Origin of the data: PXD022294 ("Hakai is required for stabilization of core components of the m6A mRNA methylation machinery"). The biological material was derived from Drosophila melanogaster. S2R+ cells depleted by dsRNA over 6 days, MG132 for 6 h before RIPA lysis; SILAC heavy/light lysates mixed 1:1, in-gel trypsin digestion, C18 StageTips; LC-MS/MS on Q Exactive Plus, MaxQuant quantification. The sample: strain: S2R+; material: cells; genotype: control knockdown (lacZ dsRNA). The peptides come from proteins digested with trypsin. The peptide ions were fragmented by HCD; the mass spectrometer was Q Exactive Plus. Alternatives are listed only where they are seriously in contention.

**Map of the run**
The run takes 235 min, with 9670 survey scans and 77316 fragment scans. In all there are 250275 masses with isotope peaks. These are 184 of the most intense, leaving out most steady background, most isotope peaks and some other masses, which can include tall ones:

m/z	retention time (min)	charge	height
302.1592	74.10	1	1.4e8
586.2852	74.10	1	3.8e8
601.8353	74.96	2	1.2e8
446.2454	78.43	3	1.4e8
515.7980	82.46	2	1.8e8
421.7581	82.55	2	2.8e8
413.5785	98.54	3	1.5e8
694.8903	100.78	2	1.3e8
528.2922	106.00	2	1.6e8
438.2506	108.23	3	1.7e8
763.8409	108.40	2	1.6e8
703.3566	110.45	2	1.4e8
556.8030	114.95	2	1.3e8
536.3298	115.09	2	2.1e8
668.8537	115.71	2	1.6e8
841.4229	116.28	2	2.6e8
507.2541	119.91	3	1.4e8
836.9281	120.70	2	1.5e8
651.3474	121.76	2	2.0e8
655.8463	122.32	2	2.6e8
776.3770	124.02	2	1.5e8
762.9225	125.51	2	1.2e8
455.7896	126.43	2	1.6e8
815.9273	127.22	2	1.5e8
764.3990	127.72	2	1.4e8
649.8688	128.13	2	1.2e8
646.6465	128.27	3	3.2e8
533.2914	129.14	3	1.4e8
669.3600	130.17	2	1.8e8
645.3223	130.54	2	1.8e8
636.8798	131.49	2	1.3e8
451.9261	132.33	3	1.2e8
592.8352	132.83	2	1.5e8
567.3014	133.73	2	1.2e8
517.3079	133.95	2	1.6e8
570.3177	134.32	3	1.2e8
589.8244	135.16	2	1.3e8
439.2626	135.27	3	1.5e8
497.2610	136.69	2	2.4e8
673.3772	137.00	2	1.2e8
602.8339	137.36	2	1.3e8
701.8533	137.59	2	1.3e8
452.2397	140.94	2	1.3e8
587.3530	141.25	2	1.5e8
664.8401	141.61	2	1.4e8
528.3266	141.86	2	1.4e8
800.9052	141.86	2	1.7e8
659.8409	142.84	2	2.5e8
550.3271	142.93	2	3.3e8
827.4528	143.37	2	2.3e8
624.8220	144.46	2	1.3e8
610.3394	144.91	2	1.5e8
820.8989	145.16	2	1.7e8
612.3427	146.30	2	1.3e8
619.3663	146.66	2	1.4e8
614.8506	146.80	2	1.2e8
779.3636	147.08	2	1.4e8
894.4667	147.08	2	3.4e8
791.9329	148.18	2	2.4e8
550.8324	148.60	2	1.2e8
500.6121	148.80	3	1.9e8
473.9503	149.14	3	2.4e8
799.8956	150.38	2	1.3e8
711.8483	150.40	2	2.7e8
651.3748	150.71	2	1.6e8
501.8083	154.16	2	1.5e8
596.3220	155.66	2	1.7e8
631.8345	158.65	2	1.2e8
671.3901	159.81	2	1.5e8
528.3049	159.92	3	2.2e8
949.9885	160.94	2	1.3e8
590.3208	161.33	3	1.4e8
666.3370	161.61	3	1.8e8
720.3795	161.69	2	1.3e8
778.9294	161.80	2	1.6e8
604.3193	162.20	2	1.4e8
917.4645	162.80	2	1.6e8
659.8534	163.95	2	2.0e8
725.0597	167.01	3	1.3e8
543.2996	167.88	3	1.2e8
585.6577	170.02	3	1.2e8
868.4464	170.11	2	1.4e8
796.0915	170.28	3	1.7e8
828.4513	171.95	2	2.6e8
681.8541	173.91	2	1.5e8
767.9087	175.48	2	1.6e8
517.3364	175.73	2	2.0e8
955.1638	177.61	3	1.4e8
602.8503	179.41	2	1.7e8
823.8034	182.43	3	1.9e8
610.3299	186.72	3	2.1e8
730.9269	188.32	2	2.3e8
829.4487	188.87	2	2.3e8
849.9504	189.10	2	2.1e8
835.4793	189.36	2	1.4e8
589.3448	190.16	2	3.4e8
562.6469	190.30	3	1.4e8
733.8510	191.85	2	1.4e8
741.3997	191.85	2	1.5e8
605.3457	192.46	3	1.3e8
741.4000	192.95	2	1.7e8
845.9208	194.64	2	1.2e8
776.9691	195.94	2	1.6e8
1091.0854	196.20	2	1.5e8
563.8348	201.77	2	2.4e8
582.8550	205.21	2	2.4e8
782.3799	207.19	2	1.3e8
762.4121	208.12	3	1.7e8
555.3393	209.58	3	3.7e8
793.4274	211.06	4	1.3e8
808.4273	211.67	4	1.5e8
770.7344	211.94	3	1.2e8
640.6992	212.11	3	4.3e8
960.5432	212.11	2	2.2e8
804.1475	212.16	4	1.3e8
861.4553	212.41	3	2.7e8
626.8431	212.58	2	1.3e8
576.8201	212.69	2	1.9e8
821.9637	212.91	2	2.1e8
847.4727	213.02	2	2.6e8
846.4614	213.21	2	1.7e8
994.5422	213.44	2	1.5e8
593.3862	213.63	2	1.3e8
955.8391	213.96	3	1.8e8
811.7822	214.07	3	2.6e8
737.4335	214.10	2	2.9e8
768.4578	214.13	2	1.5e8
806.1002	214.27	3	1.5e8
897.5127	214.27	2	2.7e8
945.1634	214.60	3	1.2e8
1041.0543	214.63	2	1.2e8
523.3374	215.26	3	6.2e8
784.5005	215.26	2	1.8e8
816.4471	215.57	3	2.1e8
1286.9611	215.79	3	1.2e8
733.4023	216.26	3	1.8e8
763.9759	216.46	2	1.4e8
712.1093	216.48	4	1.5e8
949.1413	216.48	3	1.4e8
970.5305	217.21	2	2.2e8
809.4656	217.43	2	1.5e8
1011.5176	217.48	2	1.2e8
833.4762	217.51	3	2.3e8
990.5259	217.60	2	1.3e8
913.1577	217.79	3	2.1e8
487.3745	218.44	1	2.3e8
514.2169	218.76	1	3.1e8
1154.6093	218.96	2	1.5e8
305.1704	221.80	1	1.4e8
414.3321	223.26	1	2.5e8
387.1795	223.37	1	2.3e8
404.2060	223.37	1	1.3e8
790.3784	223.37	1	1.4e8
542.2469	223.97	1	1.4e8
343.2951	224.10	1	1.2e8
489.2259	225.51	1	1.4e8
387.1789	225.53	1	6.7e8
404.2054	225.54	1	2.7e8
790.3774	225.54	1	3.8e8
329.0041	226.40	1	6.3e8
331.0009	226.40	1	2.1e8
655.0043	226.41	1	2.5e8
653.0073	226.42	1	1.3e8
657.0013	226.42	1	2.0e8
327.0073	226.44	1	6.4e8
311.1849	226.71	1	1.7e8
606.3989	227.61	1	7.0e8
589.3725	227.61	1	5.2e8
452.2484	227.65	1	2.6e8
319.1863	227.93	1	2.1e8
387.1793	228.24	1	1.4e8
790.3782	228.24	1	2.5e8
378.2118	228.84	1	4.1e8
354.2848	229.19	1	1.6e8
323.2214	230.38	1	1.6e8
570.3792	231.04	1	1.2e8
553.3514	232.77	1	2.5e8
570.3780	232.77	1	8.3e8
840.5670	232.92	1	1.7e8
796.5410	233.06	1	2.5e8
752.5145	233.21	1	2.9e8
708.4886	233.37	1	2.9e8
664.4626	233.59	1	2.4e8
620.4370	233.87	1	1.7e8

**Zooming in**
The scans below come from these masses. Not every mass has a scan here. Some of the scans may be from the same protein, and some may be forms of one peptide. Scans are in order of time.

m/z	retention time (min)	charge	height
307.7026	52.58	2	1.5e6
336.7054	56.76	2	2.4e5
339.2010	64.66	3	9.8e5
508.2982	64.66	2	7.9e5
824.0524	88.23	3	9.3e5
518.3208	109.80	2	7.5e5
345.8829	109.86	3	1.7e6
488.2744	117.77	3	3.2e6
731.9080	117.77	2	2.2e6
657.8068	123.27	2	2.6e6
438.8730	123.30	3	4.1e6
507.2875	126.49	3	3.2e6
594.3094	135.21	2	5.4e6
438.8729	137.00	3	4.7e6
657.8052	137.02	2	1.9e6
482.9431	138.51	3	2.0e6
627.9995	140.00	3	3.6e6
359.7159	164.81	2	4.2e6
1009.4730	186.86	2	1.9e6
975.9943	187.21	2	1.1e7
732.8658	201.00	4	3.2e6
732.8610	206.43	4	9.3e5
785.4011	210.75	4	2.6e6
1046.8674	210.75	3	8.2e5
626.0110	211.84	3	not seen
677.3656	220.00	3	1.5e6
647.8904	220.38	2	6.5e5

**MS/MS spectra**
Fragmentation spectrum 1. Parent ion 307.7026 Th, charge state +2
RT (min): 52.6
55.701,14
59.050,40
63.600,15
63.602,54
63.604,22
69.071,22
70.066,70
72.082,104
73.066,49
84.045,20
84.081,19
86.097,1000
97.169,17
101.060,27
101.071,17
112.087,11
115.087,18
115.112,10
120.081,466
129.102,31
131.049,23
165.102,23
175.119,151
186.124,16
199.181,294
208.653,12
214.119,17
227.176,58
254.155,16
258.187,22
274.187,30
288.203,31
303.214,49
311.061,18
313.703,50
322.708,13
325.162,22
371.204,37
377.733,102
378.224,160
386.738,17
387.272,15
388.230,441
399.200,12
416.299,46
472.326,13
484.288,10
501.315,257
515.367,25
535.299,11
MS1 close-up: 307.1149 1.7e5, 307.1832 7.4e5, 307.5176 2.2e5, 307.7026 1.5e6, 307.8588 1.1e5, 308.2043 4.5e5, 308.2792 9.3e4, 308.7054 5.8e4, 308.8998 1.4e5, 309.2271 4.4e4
Candidate sequences: none found

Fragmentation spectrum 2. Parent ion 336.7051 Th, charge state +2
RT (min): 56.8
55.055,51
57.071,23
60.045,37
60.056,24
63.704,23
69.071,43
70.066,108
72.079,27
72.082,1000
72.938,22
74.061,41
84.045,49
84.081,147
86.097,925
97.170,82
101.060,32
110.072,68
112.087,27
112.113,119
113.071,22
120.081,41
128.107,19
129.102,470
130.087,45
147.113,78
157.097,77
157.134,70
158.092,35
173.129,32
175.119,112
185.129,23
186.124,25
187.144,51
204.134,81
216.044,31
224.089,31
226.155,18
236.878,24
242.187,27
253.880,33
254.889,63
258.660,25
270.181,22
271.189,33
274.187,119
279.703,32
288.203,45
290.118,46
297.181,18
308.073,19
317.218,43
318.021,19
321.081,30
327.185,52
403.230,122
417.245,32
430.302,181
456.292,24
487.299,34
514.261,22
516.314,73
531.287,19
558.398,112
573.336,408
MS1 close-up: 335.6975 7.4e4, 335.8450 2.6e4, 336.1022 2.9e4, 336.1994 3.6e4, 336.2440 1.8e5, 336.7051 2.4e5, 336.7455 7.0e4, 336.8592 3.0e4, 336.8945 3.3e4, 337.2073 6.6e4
Candidate sequences:
- VGVQAAK, 0.55
- other, 0.45
Source protein: Serine hydroxymethyltransferase (Shmt, Q9W457), if the peptide is right
Fragment annotation:
* 147.113 = y1 +K
* 417.245 = y4 +QAA
* 516.314 = y5 +V
* 258.660 = y5++
* 573.336 = y6 +G
* 157.097 = b2 +VG
* 130.087 = y1-NH3
* 129.102 = a2
* 72.082 = imm V
* 84.045 = imm Q-NH3
* 84.081 = imm K-NH3

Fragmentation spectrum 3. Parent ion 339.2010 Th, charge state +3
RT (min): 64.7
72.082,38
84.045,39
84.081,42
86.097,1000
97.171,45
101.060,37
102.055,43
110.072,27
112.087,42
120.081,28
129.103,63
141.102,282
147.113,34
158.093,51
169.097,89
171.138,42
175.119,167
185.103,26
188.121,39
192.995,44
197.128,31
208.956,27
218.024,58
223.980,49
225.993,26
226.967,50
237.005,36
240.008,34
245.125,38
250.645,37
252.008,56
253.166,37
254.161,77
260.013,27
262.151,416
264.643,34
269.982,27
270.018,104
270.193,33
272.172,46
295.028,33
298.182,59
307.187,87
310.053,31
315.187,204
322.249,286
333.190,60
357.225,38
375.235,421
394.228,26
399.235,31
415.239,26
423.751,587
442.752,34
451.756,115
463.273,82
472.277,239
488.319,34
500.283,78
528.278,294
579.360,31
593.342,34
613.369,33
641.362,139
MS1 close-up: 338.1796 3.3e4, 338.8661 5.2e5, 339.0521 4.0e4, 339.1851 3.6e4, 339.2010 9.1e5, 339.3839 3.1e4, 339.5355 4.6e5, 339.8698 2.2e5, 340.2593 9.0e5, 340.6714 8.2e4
Candidate sequences:
- IREELLSR, 0.99
Source protein: 5'-3' exoribonuclease 2 homolog (Rat1, Q9VM71)
Fragment annotation:
* 175.119 = y1 +R
* 262.151 = y2 +S
* 375.235 = y3 +L
* 188.121 = y3++
* 488.319 = y4 +L
* 451.756 = y7++ +REE
* 270.193 = b2 +IR
* 399.235 = b3 +E
* 528.278 = b4 +E
* 264.643 = b4++
* 641.362 = b5 +L
* 158.093 = y1-NH3
* 245.125 = y2-NH3
* 357.225 = y3-H2O
* 442.752 = y7-H2O++
* 253.166 = b2-NH3
* 500.283 = a4
* 613.369 = a5
* 84.045 = imm E-H2O
* 86.097 = imm L/I
* 102.055 = imm E
* 112.087 = imm R-NH3

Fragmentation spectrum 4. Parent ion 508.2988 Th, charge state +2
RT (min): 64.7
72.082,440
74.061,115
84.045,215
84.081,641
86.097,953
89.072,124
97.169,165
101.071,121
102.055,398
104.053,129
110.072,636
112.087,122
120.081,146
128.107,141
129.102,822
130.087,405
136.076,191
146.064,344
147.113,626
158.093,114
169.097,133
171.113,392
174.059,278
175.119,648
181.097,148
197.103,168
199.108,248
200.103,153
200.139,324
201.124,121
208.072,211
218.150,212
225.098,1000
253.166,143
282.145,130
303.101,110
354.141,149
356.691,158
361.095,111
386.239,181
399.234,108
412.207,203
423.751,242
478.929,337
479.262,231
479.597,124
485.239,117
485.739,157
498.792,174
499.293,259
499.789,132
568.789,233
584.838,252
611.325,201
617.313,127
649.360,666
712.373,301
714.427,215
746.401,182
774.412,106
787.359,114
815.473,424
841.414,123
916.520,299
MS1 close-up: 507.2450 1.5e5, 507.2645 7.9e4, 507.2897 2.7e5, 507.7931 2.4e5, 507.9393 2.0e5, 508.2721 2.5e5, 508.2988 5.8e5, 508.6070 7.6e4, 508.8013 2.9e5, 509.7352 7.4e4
Candidate sequences:
- IREELLSR, 0.90
Source protein: 5'-3' exoribonuclease 2 homolog (Rat1, Q9VM71)
Fragment annotation:
* 175.119 = y1 +R
* 746.401 = y6
* 399.234 = b3 +IRE
* 158.093 = y1-NH3
* 253.166 = b2-NH3
* 499.293 = precursor-H2O++
* 499.789 = precursor-NH3++
* 84.045 = imm E-H2O
* 86.097 = imm L/I
* 102.055 = imm E
* 112.087 = imm R-NH3

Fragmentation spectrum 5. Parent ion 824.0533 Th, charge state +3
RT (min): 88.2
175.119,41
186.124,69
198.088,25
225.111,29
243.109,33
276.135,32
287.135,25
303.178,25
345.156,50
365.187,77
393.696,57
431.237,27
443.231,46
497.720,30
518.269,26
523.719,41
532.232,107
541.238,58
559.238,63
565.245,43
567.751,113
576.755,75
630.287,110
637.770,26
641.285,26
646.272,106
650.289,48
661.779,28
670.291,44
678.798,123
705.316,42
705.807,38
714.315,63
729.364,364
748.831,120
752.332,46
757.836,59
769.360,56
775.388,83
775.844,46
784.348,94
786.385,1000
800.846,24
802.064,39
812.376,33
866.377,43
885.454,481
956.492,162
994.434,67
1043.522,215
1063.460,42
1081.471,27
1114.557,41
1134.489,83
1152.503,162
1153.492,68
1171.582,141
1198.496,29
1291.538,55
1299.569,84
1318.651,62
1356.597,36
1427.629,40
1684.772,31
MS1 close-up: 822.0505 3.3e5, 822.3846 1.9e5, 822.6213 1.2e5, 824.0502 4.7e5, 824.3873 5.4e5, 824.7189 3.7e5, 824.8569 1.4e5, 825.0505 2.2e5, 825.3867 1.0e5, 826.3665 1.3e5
Candidate sequences:
- NQDHGSLNQSAFGASAVGPNSQQR, 0.99
Source protein: 5'-3' exoribonuclease 2 homolog (Rat1, Q9VM71)
Fragment annotation:
* 175.119 = y1 +R
* 303.178 = y2 +Q
* 431.237 = y3 +Q
* 518.269 = y4 +S
* 729.364 = y6 +PN
* 365.187 = y6++
* 786.385 = y7 +G
* 393.696 = y7++
* 885.454 = y8 +V
* 443.231 = y8++
* 956.492 = y9 +A
* 1043.522 = y10 +S
* 1114.557 = y11 +A
* 1171.582 = y12 +G
* 1318.651 = y13 +F
* 243.109 = b2 +NQ
* 752.332 = b7
* 866.377 = b8 +N
* 994.434 = b9 +Q
* 497.720 = b9++
* 1081.471 = b10 +S
* 541.238 = b10++
* 1152.503 = b11 +A
* 576.755 = b11++
* 1299.569 = b12 +F
* 650.289 = b12++
* 1356.597 = b13 +G
* 678.798 = b13++
* 1427.629 = b14 +A
* 714.315 = b14++
* 757.836 = b15++ +S
* 1684.772 = b17 +AV
* 769.360 = y7-NH3
* 1063.460 = b10-H2O
* 532.232 = b10-H2O++
* 1134.489 = b11-H2O
* 567.751 = b11-H2O++
* 641.285 = b12-H2O++
* 670.291 = b13-NH3++
* 705.316 = b14-H2O++
* 705.807 = b14-NH3++
* 748.831 = b15-H2O++
* 784.348 = b16-H2O++
* 276.135 = internal AFG
* 287.135 = internal QSA

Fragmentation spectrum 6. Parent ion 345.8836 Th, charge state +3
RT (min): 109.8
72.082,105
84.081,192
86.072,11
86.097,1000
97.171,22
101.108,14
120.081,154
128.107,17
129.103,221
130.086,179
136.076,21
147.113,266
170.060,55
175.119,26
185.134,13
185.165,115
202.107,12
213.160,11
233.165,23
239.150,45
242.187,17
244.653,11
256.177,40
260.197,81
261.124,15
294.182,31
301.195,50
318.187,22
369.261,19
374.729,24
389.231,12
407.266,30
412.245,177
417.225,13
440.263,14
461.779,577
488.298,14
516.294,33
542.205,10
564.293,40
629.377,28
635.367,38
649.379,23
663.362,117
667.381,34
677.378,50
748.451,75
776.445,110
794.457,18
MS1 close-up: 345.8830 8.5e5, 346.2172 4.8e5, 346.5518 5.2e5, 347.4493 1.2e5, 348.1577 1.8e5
Candidate sequences:
- LVRPYFLK, 0.99
Source protein: Receptor expression-enhancing protein (CG8331-RD, F0JAH0)
Fragment annotation:
* 147.113 = y1 +K
* 260.197 = y2 +L
* 407.266 = y3 +F
* 667.381 = y5 +PY
* 412.245 = y6++ +R
* 461.779 = y7++ +V
* 213.160 = b2 +LV
* 369.261 = b3 +R
* 185.134 = b3++
* 629.377 = b5 +PY
* 776.445 = b6 +F
* 129.103 = y1-H2O
* 130.086 = y1-NH3
* 242.187 = y2-H2O
* 185.165 = a2
* 748.451 = a6
* 256.177 = internal VR
* 261.124 = internal PY
* 417.225 = internal RPY
* 516.294 = internal VRPY
* 564.293 = internal RPYF
* 72.082 = imm V
* 84.081 = imm K-NH3
* 86.097 = imm L/I
* 101.108 = imm K
* 120.081 = imm F
* 136.076 = imm Y

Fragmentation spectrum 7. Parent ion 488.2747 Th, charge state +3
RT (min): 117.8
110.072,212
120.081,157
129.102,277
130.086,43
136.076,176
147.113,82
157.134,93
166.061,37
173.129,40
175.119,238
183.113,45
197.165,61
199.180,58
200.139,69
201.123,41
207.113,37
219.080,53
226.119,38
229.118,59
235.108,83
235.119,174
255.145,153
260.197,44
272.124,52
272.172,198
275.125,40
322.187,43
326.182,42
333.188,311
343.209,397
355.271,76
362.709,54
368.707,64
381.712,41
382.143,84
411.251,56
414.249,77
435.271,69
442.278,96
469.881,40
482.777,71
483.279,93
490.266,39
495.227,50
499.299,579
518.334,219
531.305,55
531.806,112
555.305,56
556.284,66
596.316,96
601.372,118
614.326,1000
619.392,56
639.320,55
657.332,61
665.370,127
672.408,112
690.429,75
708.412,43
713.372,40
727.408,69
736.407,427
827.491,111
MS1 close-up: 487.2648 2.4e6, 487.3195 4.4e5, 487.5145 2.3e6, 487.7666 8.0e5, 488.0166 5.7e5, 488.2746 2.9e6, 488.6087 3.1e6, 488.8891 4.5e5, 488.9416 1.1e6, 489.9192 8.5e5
Candidate sequences:
- KLLYM[Oxidation]AIDGVAPR, 0.99
Source protein: 5'-3' exoribonuclease 2 homolog (Rat1, Q9VM71)
Fragment annotation:
* 175.119 = y1 +R
* 272.172 = y2 +P
* 343.209 = y3 +A
* 442.278 = y4 +V
* 499.299 = y5 +G
* 614.326 = y6 +D
* 727.408 = y7 +I
* 355.271 = b3 +KLL
* 518.334 = b4 +Y
* 665.370 = b5 +M[Oxidation]
* 333.188 = b5++
* 736.407 = b6 +A
* 368.707 = b6++
* 255.145 = y2-NH3
* 326.182 = y3-NH3
* 601.372 = b5-CH4SO
* 672.408 = b6-CH4SO
* 708.412 = a6
* 201.123 = internal ID-CO
* 219.080 = internal M[Oxidation]A
* 229.118 = internal ID
* 272.124 = internal DGV
* 382.143 = internal YM[Oxidation]A
* 495.227 = internal LYM[Oxidation]A
* 136.076 = imm Y
Another precursor seems to contribute: GLRGDGTLDPHHAAILFR [z=4] - y2 322.187, y3 435.271, b6 556.284, y5 619.392, b7 657.332, y6 690.429, y7 827.491

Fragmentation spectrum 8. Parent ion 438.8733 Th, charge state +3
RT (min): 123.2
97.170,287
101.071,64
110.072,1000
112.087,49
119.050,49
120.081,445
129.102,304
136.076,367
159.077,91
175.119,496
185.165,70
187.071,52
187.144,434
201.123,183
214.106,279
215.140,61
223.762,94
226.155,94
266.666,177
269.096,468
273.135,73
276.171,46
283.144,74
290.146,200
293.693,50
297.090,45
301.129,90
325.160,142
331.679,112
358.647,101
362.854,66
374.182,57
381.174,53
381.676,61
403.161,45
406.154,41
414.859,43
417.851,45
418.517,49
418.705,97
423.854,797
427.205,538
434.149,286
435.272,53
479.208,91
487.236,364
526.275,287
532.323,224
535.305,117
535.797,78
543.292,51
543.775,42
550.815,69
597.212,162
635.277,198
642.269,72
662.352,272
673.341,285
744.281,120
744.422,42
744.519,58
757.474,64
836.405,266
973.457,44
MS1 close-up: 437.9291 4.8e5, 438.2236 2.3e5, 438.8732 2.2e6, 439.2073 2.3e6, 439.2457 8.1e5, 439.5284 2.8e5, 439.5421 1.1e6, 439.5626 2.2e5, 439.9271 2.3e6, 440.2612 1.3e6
Candidate sequences:
- C[Nethylmaleimide]LHYFVHDR, 0.99
Source protein: 5'-3' exoribonuclease 2 homolog (Rat1, Q9VM71)
Fragment annotation:
* 175.119 = y1 +R
* 290.146 = y2 +D
* 427.205 = y3 +H
* 214.106 = y3++
* 526.275 = y4 +V
* 673.341 = y5 +F
* 836.405 = y6 +Y
* 418.705 = y6++
* 973.457 = y7 +H
* 487.236 = y7++
* 325.160 = y7+++
* 543.775 = y8++ +L
* 362.854 = y8+++
* 479.208 = b3 +C[Nethylmaleimide]LH
* 642.269 = b4 +Y
* 273.135 = internal HY-CO
* 301.129 = internal HY
* 110.072 = imm H
* 112.087 = imm R-NH3
* 120.081 = imm F
* 136.076 = imm Y

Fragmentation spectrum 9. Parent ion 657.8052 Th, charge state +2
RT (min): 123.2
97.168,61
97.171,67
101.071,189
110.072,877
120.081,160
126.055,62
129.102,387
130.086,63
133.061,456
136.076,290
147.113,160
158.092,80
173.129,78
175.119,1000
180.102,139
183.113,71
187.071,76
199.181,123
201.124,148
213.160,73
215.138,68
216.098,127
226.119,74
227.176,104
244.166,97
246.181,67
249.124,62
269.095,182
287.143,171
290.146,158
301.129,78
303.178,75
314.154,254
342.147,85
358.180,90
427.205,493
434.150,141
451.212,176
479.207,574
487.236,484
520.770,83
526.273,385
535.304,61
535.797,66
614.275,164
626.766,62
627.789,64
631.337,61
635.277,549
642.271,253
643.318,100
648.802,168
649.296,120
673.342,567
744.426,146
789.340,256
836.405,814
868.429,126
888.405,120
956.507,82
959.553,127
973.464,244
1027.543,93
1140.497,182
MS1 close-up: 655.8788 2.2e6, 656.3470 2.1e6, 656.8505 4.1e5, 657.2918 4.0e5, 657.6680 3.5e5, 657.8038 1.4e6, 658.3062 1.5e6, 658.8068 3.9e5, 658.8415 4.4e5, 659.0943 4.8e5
The same neutral mass as scan 8, at another charge and at about the same time. The peaks in common include scan 8's y1, y2, y3, y4, y5, y6, y7 and y7++.
Candidate sequences:
- C[Nethylmaleimide]LHYFVHDR, 0.99
Source protein: 5'-3' exoribonuclease 2 homolog (Rat1, Q9VM71)
Fragment annotation:
* 175.119 = y1 +R
* 290.146 = y2 +D
* 427.205 = y3 +H
* 526.273 = y4 +V
* 673.342 = y5 +F
* 836.405 = y6 +Y
* 973.464 = y7 +H
* 487.236 = y7++
* 342.147 = b2 +C[Nethylmaleimide]L
* 479.207 = b3 +H
* 642.271 = b4 +Y
* 789.340 = b5 +F
* 888.405 = b6 +V
* 1140.497 = b8 +HD
* 158.092 = y1-NH3
* 314.154 = a2
* 451.212 = a3
* 614.275 = a4
* 648.802 = precursor-H2O++
* 649.296 = precursor-NH3++
* 301.129 = internal HY
* 110.072 = imm H
* 120.081 = imm F
* 136.076 = imm Y

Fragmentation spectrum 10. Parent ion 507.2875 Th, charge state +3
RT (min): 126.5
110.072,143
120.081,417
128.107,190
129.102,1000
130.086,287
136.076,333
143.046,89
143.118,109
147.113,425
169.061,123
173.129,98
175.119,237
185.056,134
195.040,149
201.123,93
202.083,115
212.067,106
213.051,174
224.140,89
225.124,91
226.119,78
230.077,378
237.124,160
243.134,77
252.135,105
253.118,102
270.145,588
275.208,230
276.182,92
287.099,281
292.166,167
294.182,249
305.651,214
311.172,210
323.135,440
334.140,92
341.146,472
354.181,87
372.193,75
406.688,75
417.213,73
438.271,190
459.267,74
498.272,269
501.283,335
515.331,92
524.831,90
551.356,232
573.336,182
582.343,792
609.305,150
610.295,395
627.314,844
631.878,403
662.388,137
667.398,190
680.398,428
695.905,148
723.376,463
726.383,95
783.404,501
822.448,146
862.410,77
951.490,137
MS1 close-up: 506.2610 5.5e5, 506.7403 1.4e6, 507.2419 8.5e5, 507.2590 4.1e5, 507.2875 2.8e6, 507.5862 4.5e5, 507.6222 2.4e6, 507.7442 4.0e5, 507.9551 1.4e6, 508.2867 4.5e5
Candidate sequences:
- EGAVDRLVELYKK, 0.99
Source protein: 5'-3' exoribonuclease 2 homolog (Rat1, Q9VM71)
Fragment annotation:
* 147.113 = y1 +K
* 275.208 = y2 +K
* 438.271 = y3 +Y
* 551.356 = y4 +L
* 276.182 = y4++
* 680.398 = y5 +E
* 524.831 = y8++ +RLV
* 582.343 = y9++ +D
* 631.878 = y10++ +V
* 667.398 = y11++ +A
* 695.905 = y12++ +G
* 129.102 = y1-H2O
* 130.086 = y1-NH3
* 662.388 = y5-H2O
* 573.336 = y9-H2O++
* 169.061 = b2-H2O
* 610.295 = b6-H2O
* 305.651 = b6-H2O++
* 723.376 = b7-H2O
* 822.448 = b8-H2O
* 951.490 = b9-H2O
* 501.283 = precursor-H2O+++
* 136.076 = imm Y
Another precursor seems to contribute: DNGVEGFFK [z=2] - b2 230.077, b3 287.099, y2 294.182, y4 498.272, y5 627.314, y6 726.383, y7 783.404

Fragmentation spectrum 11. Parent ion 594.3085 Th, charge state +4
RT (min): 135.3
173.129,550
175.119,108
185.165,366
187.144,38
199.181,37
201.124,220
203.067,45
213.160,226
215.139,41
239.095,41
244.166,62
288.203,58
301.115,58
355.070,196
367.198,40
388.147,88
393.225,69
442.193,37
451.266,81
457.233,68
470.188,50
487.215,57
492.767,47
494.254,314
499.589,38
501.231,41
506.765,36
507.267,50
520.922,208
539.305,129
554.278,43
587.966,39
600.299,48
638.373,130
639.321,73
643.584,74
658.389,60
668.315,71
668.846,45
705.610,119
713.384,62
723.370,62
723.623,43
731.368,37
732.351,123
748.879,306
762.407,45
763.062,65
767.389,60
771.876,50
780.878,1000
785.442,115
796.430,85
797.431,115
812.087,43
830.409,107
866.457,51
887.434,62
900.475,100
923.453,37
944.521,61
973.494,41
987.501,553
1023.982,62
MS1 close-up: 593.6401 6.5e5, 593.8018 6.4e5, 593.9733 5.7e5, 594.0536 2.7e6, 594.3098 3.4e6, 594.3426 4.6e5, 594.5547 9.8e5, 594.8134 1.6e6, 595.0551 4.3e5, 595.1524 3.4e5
Candidate sequences:
- VILSDANVPGEGEHKIM[Oxidation]DYIR via the M+2 peak, 0.90
Source protein: 5'-3' exoribonuclease 2 homolog (Rat1, Q9VM71)
Fragment annotation:
* 175.119 = y1 +R
* 288.203 = y2 +I
* 451.266 = y3 +Y
* 639.321 = y10++
* 732.351 = y12++ +GE
* 780.878 = y13++ +P
* 520.922 = y13+++
* 830.409 = y14++ +V
* 887.434 = y15++ +N
* 1023.982 = y18++ +SDA
* 213.160 = b2 +VI
* 713.384 = b7
* 748.879 = y13-CH4SO++
* 771.876 = y13-H2O++
* 185.165 = a2
* 301.115 = internal DAN
* 388.147 = internal SDAN
* 470.188 = internal PGEGE

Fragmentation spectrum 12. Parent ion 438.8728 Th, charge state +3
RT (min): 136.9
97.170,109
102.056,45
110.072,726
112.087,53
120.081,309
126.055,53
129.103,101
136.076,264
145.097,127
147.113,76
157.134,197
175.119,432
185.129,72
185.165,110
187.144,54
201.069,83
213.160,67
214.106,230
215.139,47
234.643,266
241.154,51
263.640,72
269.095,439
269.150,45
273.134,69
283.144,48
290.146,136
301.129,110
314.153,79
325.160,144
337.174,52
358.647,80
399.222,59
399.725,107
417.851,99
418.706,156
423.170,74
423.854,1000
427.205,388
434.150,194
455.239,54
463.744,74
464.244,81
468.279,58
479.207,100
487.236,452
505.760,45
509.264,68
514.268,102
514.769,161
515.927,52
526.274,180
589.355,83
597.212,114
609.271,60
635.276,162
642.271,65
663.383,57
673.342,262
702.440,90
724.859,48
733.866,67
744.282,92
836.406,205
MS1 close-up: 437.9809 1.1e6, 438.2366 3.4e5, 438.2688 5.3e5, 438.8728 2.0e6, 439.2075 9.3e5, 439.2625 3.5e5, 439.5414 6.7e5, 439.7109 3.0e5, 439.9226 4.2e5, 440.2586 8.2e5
Same neutral mass as scan 9, in a different charge state, but 14 min later. Shared peaks include scan 9's b4, y1, y2, y3, y4, y5, y6 and y7++.
Candidate sequences:
- C[Nethylmaleimide]LHYFVHDR, 0.99
Source protein: 5'-3' exoribonuclease 2 homolog (Rat1, Q9VM71)
Fragment annotation:
* 175.119 = y1 +R
* 290.146 = y2 +D
* 427.205 = y3 +H
* 214.106 = y3++
* 526.274 = y4 +V
* 263.640 = y4++
* 673.342 = y5 +F
* 337.174 = y5++
* 836.406 = y6 +Y
* 418.706 = y6++
* 487.236 = y7++ +H
* 325.160 = y7+++
* 479.207 = b3 +C[Nethylmaleimide]LH
* 642.271 = b4 +Y
* 201.069 = a1
* 314.153 = a2
* 273.134 = internal HY-CO
* 301.129 = internal HY
* 110.072 = imm H
* 112.087 = imm R-NH3
* 120.081 = imm F
* 136.076 = imm Y

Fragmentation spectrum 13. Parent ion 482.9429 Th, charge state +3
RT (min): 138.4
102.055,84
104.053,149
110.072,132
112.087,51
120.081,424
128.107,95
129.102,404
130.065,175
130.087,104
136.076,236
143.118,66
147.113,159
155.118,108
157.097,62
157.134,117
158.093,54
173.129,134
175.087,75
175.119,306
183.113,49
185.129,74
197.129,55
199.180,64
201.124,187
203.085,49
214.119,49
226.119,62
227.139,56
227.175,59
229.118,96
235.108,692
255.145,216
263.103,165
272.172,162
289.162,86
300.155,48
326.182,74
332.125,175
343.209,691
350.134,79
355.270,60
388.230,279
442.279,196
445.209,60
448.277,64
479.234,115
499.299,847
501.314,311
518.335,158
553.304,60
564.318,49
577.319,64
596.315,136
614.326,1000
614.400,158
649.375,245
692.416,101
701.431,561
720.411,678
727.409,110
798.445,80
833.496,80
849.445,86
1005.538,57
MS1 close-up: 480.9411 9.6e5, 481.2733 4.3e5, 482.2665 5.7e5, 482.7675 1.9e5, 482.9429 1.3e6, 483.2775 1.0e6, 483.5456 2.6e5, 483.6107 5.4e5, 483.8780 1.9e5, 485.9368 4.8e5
Against scan 7, this peptide measures about 16.00 Da lighter. Shared peaks include scan 7's b4, y1, y2, y3, y4, y5, y6 and y7. Shifted by that mass: scan 7's b5 to 649.375, b6 to 720.411.
Candidate sequences:
- KLLYMAIDGVAPR, 0.99
Source protein: 5'-3' exoribonuclease 2 homolog (Rat1, Q9VM71)
Fragment annotation:
* 175.119 = y1 +R
* 272.172 = y2 +P
* 343.209 = y3 +A
* 442.279 = y4 +V
* 499.299 = y5 +G
* 614.326 = y6 +D
* 727.409 = y7 +I
* 798.445 = y8 +A
* 355.270 = b3 +KLL
* 518.335 = b4 +Y
* 649.375 = b5 +M
* 720.411 = b6 +A
* 833.496 = b7 +I
* 1005.538 = b9 +DG
* 158.093 = y1-NH3
* 255.145 = y2-NH3
* 326.182 = y3-NH3
* 596.315 = y6-H2O
* 692.416 = a6
* 129.102 = internal GV-CO
* 157.097 = internal GV
* 157.134 = internal AI-CO
* 185.129 = internal AI
* 199.180 = internal LL-CO
* 201.124 = internal ID-CO
* 203.085 = internal MA
* 227.175 = internal LL
* 229.118 = internal ID
* 300.155 = internal AID
* 479.234 = internal LYMA
* 104.053 = imm M
* 112.087 = imm R-NH3
* 136.076 = imm Y

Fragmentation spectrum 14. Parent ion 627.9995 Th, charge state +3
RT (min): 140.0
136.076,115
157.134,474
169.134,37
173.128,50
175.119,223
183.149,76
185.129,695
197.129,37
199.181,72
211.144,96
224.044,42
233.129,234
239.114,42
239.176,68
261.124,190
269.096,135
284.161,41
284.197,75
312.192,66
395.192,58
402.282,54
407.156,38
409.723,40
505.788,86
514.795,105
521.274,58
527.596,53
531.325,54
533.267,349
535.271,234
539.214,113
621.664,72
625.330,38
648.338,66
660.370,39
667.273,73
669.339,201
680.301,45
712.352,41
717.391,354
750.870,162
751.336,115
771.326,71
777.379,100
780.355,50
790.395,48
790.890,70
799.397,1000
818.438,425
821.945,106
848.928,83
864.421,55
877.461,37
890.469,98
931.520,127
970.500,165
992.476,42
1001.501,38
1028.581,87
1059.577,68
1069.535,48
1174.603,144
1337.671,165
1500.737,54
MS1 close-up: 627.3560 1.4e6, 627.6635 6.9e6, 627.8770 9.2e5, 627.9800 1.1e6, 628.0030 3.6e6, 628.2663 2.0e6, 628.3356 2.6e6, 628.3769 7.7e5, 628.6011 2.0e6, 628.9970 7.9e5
Candidate sequences:
- ALVPYYDQLTGEEVKR via the M+1 peak, 0.99
Source protein: 5'-3' exoribonuclease 2 homolog (Rat1, Q9VM71)
Fragment annotation:
* 175.119 = y1 +R
* 402.282 = y3 +VK
* 531.325 = y4 +E
* 660.370 = y5 +E
* 717.391 = y6 +G
* 818.438 = y7 +T
* 409.723 = y7++
* 931.520 = y8 +L
* 1059.577 = y9 +Q
* 1174.603 = y10 +D
* 1337.671 = y11 +Y
* 669.339 = y11++
* 1500.737 = y12 +Y
* 750.870 = y12++
* 799.397 = y13++ +P
* 533.267 = y13+++
* 848.928 = y14++ +V
* 185.129 = b2 +AL
* 284.197 = b3 +V
* 790.395 = y13-H2O++
* 790.890 = y13-NH3++
* 157.134 = a2
* 621.664 = precursor-H2O+++
* 169.134 = internal VP-CO
* 197.129 = internal VP
* 233.129 = internal PY-CO
* 261.124 = internal PY
* 407.156 = internal YDQ
* 539.214 = internal PYYD
* 667.273 = internal PYYDQ
* 780.355 = internal PYYDQL
* 136.076 = imm Y

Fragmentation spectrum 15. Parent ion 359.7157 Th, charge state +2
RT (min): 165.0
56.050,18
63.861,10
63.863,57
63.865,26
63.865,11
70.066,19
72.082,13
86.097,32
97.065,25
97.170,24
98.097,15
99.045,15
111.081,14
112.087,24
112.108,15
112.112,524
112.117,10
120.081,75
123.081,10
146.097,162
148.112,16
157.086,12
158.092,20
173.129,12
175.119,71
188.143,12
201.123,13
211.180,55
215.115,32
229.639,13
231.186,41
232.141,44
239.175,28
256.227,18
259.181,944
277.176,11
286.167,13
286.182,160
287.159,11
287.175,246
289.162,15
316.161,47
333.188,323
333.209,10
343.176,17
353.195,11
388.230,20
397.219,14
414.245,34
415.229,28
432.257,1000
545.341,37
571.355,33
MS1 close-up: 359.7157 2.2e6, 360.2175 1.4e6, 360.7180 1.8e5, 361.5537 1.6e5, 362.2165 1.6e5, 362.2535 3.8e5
Candidate sequences: unknown

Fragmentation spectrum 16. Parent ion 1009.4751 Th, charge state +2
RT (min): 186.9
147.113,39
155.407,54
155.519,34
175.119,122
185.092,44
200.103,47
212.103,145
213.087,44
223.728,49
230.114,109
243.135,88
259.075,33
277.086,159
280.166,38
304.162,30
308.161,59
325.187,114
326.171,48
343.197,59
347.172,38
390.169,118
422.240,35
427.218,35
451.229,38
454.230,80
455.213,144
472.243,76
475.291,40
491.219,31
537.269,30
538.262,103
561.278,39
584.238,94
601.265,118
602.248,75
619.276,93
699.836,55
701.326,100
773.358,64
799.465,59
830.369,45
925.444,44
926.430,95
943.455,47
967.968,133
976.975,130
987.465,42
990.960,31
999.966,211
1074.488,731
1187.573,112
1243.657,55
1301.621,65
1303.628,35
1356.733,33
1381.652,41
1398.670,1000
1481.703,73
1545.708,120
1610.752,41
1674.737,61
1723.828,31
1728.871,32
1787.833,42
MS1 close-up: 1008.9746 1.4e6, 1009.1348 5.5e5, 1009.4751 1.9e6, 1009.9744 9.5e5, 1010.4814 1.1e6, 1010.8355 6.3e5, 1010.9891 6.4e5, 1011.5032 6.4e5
Candidate sequences:
- QTLEM[Oxidation]PNLPFEYSFER via the M+1 peak, 0.99
Source protein: 5'-3' exoribonuclease 2 homolog (Rat1, Q9VM71)
Fragment annotation:
* 175.119 = y1 +R
* 304.162 = y2 +E
* 451.229 = y3 +F
* 538.262 = y4 +S
* 701.326 = y5 +Y
* 1074.488 = y8 +PFE
* 1301.621 = y10 +NL
* 1398.670 = y11 +P
* 699.836 = y11++
* 1545.708 = y12 +M[Oxidation]
* 773.358 = y12++
* 1674.737 = y13 +E
* 1787.833 = y14 +L
* 230.114 = b2 +QT
* 343.197 = b3 +L
* 472.243 = b4 +E
* 619.276 = b5 +M[Oxidation]
* 830.369 = b7 +PN
* 943.455 = b8 +L
* 1187.573 = b10 +PF
* 1381.652 = y11-NH3
* 1481.703 = y12-CH4SO
* 1610.752 = y13-CH4SO
* 1723.828 = y14-CH4SO
* 212.103 = b2-H2O
* 213.087 = b2-NH3
* 325.187 = b3-H2O
* 326.171 = b3-NH3
* 454.230 = b4-H2O
* 455.213 = b4-NH3
* 601.265 = b5-H2O
* 602.248 = b5-NH3
* 925.444 = b8-H2O
* 926.430 = b8-NH3
* 976.975 = precursor-CH4SO++
* 999.966 = precursor-H2O++
* 243.135 = internal LE
* 259.075 = internal EM[Oxidation]-H2O
* 277.086 = internal EM[Oxidation]
* 390.169 = internal LEM[Oxidation]
* 422.240 = internal PNLP
* 491.219 = internal TLEM[Oxidation]

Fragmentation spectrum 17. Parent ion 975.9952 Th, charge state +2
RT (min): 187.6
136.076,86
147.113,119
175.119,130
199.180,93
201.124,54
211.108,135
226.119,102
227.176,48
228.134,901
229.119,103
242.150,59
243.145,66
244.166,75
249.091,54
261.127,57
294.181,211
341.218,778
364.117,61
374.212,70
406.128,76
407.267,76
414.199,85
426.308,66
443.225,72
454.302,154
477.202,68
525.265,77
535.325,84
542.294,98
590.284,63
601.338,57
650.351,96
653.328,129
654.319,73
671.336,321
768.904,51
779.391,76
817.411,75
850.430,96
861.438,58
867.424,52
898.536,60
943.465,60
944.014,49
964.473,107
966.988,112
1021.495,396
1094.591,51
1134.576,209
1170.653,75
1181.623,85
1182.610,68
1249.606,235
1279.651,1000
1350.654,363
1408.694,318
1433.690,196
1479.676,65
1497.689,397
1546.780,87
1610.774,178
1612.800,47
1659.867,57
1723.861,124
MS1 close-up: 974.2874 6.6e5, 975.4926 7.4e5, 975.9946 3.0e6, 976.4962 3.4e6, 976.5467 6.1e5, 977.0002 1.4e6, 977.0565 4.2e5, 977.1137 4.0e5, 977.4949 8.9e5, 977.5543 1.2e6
Candidate sequences:
- VQLIM[Oxidation]TDLGNAEDQIFK, 0.99
Source protein: 5'-3' exoribonuclease 2 homolog (Rat1, Q9VM71)
Fragment annotation:
* 147.113 = y1 +K
* 294.181 = y2 +F
* 407.267 = y3 +I
* 535.325 = y4 +Q
* 650.351 = y5 +D
* 779.391 = y6 +E
* 850.430 = y7 +A
* 964.473 = y8 +N
* 1021.495 = y9 +G
* 1134.576 = y10 +L
* 1249.606 = y11 +D
* 1350.654 = y12 +T
* 1497.689 = y13 +M[Oxidation]
* 1610.774 = y14 +I
* 1723.861 = y15 +L
* 228.134 = b2 +VQ
* 341.218 = b3 +L
* 454.302 = b4 +I
* 601.338 = b5 +M[Oxidation]
* 817.411 = b7 +TD
* 1433.690 = y13-CH4SO
* 1479.676 = y13-H2O
* 1546.780 = y14-CH4SO
* 1659.867 = y15-CH4SO
* 211.108 = b2-NH3
* 426.308 = a4
* 966.988 = precursor-H2O++
* 199.180 = internal LI-CO
* 227.176 = internal LI
* 242.150 = internal QL
* 249.091 = internal M[Oxidation]T
* 261.127 = internal IM[Oxidation]
* 364.117 = internal M[Oxidation]TD
* 374.212 = internal LIM[Oxidation]
* 477.202 = internal IM[Oxidation]TD
Another precursor seems to contribute: IDANKEPTTLFC[Nethylmaleimide]FAVR [z=2] - y1 175.119, b2 229.119, b4 414.199, b5 542.294, b6 671.336, y6 867.424, y10 1279.651, y11 1408.694

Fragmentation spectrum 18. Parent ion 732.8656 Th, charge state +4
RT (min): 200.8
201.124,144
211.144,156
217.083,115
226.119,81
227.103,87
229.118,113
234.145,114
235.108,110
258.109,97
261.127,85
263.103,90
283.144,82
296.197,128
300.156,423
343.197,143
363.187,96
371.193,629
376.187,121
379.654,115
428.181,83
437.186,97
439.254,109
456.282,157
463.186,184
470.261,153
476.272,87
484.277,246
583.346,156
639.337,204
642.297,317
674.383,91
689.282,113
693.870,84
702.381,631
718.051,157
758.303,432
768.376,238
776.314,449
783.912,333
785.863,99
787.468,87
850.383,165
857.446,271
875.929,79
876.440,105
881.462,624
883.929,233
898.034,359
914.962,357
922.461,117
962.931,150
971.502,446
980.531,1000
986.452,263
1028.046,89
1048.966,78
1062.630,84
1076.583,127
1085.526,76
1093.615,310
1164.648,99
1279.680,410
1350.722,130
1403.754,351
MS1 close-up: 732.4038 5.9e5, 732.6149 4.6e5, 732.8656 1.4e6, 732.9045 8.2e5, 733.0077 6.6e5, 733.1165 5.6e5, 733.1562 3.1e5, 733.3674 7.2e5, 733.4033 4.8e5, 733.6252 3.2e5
Candidate sequences:
- LM[Oxidation]SDPESPIIDFYPEDFKIDLNGKK via the M+1 peak, 0.99
Source protein: 5'-3' exoribonuclease 2 homolog (Rat1, Q9VM71)
Fragment annotation:
* 674.383 = y6
* 787.468 = y7 +I
* 1062.630 = y9 +FK
* 1403.754 = y12 +PED
* 702.381 = y12++
* 783.912 = y13++ +Y
* 857.446 = y14++ +F
* 914.962 = y15++ +D
* 971.502 = y16++ +I
* 1028.046 = y17++ +I
* 718.051 = y18+++ +P
* 261.127 = b2 +LM[Oxidation]
* 463.186 = b4 +SD
* 689.282 = b6 +PE
* 776.314 = b7 +S
* 986.452 = b9 +PI
* 693.870 = y12-NH3++
* 758.303 = b7-H2O
* 376.187 = internal IDF
* 439.254 = internal PIID

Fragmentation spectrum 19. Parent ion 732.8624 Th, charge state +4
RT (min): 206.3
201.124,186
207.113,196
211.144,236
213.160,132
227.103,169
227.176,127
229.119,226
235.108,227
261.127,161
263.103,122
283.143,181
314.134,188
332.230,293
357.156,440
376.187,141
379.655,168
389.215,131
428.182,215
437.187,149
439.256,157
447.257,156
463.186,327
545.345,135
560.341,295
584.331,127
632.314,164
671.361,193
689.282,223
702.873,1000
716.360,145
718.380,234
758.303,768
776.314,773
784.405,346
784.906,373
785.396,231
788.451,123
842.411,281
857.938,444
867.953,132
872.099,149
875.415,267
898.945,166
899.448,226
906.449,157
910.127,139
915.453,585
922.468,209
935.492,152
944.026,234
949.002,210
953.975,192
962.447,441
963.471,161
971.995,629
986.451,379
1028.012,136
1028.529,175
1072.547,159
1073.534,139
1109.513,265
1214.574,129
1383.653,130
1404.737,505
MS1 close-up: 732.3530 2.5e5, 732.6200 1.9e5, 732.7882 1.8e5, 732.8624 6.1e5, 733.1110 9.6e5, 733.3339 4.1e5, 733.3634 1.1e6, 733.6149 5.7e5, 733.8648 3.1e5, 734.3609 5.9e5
Candidate sequences:
- LM[Oxidation]SDPESPIIDFYPEDFKIDLN[Deamidated]GKK, 0.98
Source protein: 5'-3' exoribonuclease 2 homolog (Rat1, Q9VM71)
Fragment annotation:
* 332.230 = y3 +GKK
* 447.257 = y4 +N[Deamidated]
* 560.341 = y5 +L
* 788.451 = y7 +ID
* 1404.737 = y12
* 702.873 = y12++
* 784.405 = y13++ +Y
* 857.938 = y14++ +F
* 915.453 = y15++ +D
* 971.995 = y16++ +I
* 1028.529 = y17++ +I
* 718.380 = y18+++ +P
* 261.127 = b2 +LM[Oxidation]
* 463.186 = b4 +SD
* 689.282 = b6 +PE
* 776.314 = b7 +S
* 986.451 = b9 +PI
* 906.449 = y15-H2O++
* 758.303 = b7-H2O
* 201.124 = internal ID-CO
* 211.144 = internal PI
* 227.103 = internal PE
* 227.176 = internal II
* 229.119 = internal ID
* 235.108 = internal DF-CO
* 263.103 = internal DF
* 314.134 = internal PES
* 376.187 = internal IDF
* 439.256 = internal PIID
* 784.906 = y13++ isotope

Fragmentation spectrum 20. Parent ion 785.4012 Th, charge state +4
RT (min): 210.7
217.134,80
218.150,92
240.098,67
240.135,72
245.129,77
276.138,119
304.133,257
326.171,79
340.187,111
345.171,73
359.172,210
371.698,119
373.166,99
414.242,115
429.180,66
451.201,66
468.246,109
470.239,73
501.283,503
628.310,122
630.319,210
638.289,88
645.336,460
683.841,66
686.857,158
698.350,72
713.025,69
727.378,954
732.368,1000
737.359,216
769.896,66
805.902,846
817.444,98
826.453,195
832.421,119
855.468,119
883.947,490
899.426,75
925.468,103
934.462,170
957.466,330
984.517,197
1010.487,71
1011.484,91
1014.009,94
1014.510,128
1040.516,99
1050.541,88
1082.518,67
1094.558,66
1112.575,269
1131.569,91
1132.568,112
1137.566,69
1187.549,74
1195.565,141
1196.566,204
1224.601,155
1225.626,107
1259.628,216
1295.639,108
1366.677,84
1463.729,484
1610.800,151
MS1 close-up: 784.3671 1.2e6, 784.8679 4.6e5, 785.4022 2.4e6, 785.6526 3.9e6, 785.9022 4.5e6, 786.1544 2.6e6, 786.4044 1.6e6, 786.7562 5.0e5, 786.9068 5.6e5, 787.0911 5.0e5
Candidate sequences:
- GTKPFNPLEQLM[Oxidation]GVFPAASSSHVPEPWAK, 0.99
Source protein: 5'-3' exoribonuclease 2 homolog (Rat1, Q9VM71)
Fragment annotation:
* 218.150 = y2 +AK
* 501.283 = y4 +PW
* 630.319 = y5 +E
* 727.378 = y6 +P
* 826.453 = y7 +V
* 1050.541 = y9 +SH
* 1137.566 = y10 +S
* 1224.601 = y11 +S
* 1295.639 = y12 +A
* 1366.677 = y13 +A
* 683.841 = y13++
* 1463.729 = y14 +P
* 732.368 = y14++
* 1610.800 = y15 +F
* 805.902 = y15++
* 883.947 = y17++ +GV
* 957.466 = y18++ +M[Oxidation]
* 1014.009 = y19++ +L
* 645.336 = b6
* 371.698 = b7++ +P
* 855.468 = b8 +L
* 984.517 = b9 +E
* 1112.575 = b10 +Q
* 686.857 = b12++ +LM[Oxidation]
* 925.468 = y18-CH4SO++
* 628.310 = b6-NH3
* 1094.558 = b10-H2O
* 217.134 = internal PF-CO
* 240.135 = internal PAA
* 245.129 = internal PF
* 304.133 = internal M[Oxidation]GV
* 326.171 = internal VPE
* 340.187 = internal PLE
* 359.172 = internal PFN
* 451.201 = internal M[Oxidation]GVF
* 468.246 = internal PLEQ
* 698.350 = internal PFNPLE
* 1014.510 = y19++ isotope

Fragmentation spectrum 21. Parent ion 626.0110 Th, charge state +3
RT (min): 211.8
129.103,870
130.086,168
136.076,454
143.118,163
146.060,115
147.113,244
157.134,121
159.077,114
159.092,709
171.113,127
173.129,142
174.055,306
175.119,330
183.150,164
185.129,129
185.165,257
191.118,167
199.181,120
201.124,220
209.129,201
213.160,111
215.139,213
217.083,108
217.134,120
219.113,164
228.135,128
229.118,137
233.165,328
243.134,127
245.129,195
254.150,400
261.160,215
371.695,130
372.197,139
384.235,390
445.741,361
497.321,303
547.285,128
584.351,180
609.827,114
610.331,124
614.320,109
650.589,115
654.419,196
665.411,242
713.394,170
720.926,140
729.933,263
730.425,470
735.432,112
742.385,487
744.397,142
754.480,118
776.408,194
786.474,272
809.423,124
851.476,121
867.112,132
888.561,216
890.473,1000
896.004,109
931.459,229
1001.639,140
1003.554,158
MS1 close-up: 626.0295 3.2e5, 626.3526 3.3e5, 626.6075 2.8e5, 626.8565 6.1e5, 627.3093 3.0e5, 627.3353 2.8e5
Candidate sequences:
- FAWQGVALLPFVDEKR, 0.90
Source protein: 5'-3' exoribonuclease 2 homolog (Rat1, Q9VM71)
Fragment annotation:
* 175.119 = y1 +R
* 547.285 = y4 +DEK
* 890.473 = y7 +PFV
* 445.741 = y7++
* 1003.554 = y8 +L
* 219.113 = b2 +FA
* 191.118 = a2
* 228.135 = internal GVA
* 159.092 = imm W

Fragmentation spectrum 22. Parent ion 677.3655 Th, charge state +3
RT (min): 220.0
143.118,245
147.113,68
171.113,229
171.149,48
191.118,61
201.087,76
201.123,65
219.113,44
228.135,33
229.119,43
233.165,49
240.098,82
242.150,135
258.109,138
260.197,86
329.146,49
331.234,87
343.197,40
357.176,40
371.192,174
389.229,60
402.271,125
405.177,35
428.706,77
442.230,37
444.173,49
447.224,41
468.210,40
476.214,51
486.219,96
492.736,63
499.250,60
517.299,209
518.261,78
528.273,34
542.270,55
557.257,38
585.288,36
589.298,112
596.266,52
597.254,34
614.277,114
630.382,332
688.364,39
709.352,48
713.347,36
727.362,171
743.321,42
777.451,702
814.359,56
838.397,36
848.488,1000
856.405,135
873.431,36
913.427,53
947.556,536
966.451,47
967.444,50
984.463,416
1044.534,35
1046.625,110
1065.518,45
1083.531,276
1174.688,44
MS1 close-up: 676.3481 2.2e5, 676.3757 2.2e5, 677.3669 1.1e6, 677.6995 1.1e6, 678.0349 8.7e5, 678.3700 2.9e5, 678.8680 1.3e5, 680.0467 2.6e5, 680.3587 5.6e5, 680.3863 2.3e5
Candidate sequences:
- GLAEQDIEQVVAFIDAALK, 0.99
Source protein: Serine hydroxymethyltransferase (Shmt, Q9W457)
Fragment annotation:
* 147.113 = y1 +K
* 260.197 = y2 +L
* 331.234 = y3 +A
* 402.271 = y4 +A
* 517.299 = y5 +D
* 630.382 = y6 +I
* 777.451 = y7 +F
* 389.229 = y7++
* 848.488 = y8 +A
* 947.556 = y9 +V
* 1046.625 = y10 +V
* 1174.688 = y11 +Q
* 171.113 = b2 +GL
* 242.150 = b3 +A
* 371.192 = b4 +E
* 499.250 = b5 +Q
* 614.277 = b6 +D
* 727.362 = b7 +I
* 856.405 = b8 +E
* 984.463 = b9 +Q
* 1083.531 = b10 +V
* 596.266 = b6-H2O
* 597.254 = b6-NH3
* 709.352 = b7-H2O
* 838.397 = b8-H2O
* 966.451 = b9-H2O
* 967.444 = b9-NH3
* 1065.518 = b10-H2O
* 143.118 = a2
* 343.197 = a4
* 191.118 = internal AF-CO
* 201.087 = internal AE
* 201.123 = internal DI-CO
* 219.113 = internal AF
* 228.135 = internal QV
* 229.119 = internal DI
* 240.098 = internal EQ-H2O
* 258.109 = internal EQ
* 329.146 = internal AEQ
* 357.176 = internal QDI
* 442.230 = internal LAEQ
* 444.173 = internal AEQD
* 447.224 = internal AFID
* 486.219 = internal EQDI

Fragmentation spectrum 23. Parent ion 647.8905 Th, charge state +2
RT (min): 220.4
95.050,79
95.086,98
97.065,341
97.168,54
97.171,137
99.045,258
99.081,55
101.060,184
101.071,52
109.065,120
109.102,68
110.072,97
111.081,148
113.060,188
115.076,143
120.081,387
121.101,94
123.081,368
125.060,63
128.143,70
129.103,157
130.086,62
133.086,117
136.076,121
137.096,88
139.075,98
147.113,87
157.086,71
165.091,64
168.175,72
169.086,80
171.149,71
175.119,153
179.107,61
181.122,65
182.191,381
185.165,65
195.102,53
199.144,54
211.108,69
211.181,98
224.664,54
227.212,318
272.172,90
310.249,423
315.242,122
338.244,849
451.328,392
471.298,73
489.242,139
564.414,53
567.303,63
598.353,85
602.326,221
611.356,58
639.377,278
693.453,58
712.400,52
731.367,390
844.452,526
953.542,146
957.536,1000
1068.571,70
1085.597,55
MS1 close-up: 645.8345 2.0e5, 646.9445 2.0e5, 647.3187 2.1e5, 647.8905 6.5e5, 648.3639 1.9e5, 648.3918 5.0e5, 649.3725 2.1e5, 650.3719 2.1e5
Candidate sequences: unassigned

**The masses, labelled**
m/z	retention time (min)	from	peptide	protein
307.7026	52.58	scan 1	unlabelled	-
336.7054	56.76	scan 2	VGVQAAK (uncertain)	Shmt, if the peptide is right
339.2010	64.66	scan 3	IREELLSR	Rat1
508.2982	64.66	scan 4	IREELLSR	Rat1
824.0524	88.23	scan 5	NQDHGSLNQSAFGASAVGPNSQQR	Rat1
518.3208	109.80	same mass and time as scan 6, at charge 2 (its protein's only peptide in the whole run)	LVRPYFLK	Receptor expression-enhancing protein (F0JAH0) (rests on one peptide)
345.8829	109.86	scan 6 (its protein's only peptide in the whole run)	LVRPYFLK	Receptor expression-enhancing protein (F0JAH0) (rests on one peptide)
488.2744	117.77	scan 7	KLLYM[Oxidation]AIDGVAPR	Rat1
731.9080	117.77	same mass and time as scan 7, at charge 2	KLLYM[Oxidation]AIDGVAPR	Rat1
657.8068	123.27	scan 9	C[Nethylmaleimide]LHYFVHDR	Rat1
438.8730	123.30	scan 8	C[Nethylmaleimide]LHYFVHDR	Rat1
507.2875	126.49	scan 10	EGAVDRLVELYKK	Rat1
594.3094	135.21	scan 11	VILSDANVPGEGEHKIM[Oxidation]DYIR via the M+2 peak	Rat1
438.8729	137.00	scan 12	C[Nethylmaleimide]LHYFVHDR	Rat1
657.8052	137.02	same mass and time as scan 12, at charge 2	C[Nethylmaleimide]LHYFVHDR	Rat1
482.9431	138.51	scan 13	KLLYMAIDGVAPR	Rat1
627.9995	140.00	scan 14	ALVPYYDQLTGEEVKR via the M+1 peak	Rat1
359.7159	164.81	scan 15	unlabelled	-
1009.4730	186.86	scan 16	QTLEM[Oxidation]PNLPFEYSFER via the M+1 peak	Rat1
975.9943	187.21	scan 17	VQLIM[Oxidation]TDLGNAEDQIFK	Rat1
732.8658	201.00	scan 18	LM[Oxidation]SDPESPIIDFYPEDFKIDLNGKK via the M+1 peak	Rat1
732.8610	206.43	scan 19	LM[Oxidation]SDPESPIIDFYPEDFKIDLN[Deamidated]GKK	Rat1
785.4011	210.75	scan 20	GTKPFNPLEQLM[Oxidation]GVFPAASSSHVPEPWAK	Rat1
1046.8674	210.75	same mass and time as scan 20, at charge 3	GTKPFNPLEQLM[Oxidation]GVFPAASSSHVPEPWAK	Rat1
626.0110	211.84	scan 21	FAWQGVALLPFVDEKR	Rat1
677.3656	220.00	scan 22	GLAEQDIEQVVAFIDAALK	Shmt
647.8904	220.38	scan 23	unlabelled	-

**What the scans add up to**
- Scans 3, 4, 5, 7, 8, 9, 10, 11, 12, 13, 14, 16, 17, 18, 19, 20 and 21: 12 peptides of 5'-3' exoribonuclease 2 homolog (Rat1, Q9VM71). These scans cover residues 97-109, 136-143, 175-183, 195-215, 317-332, 359-371, 391-407, 429-452, 567-636 and 640-655 of its 908 residues.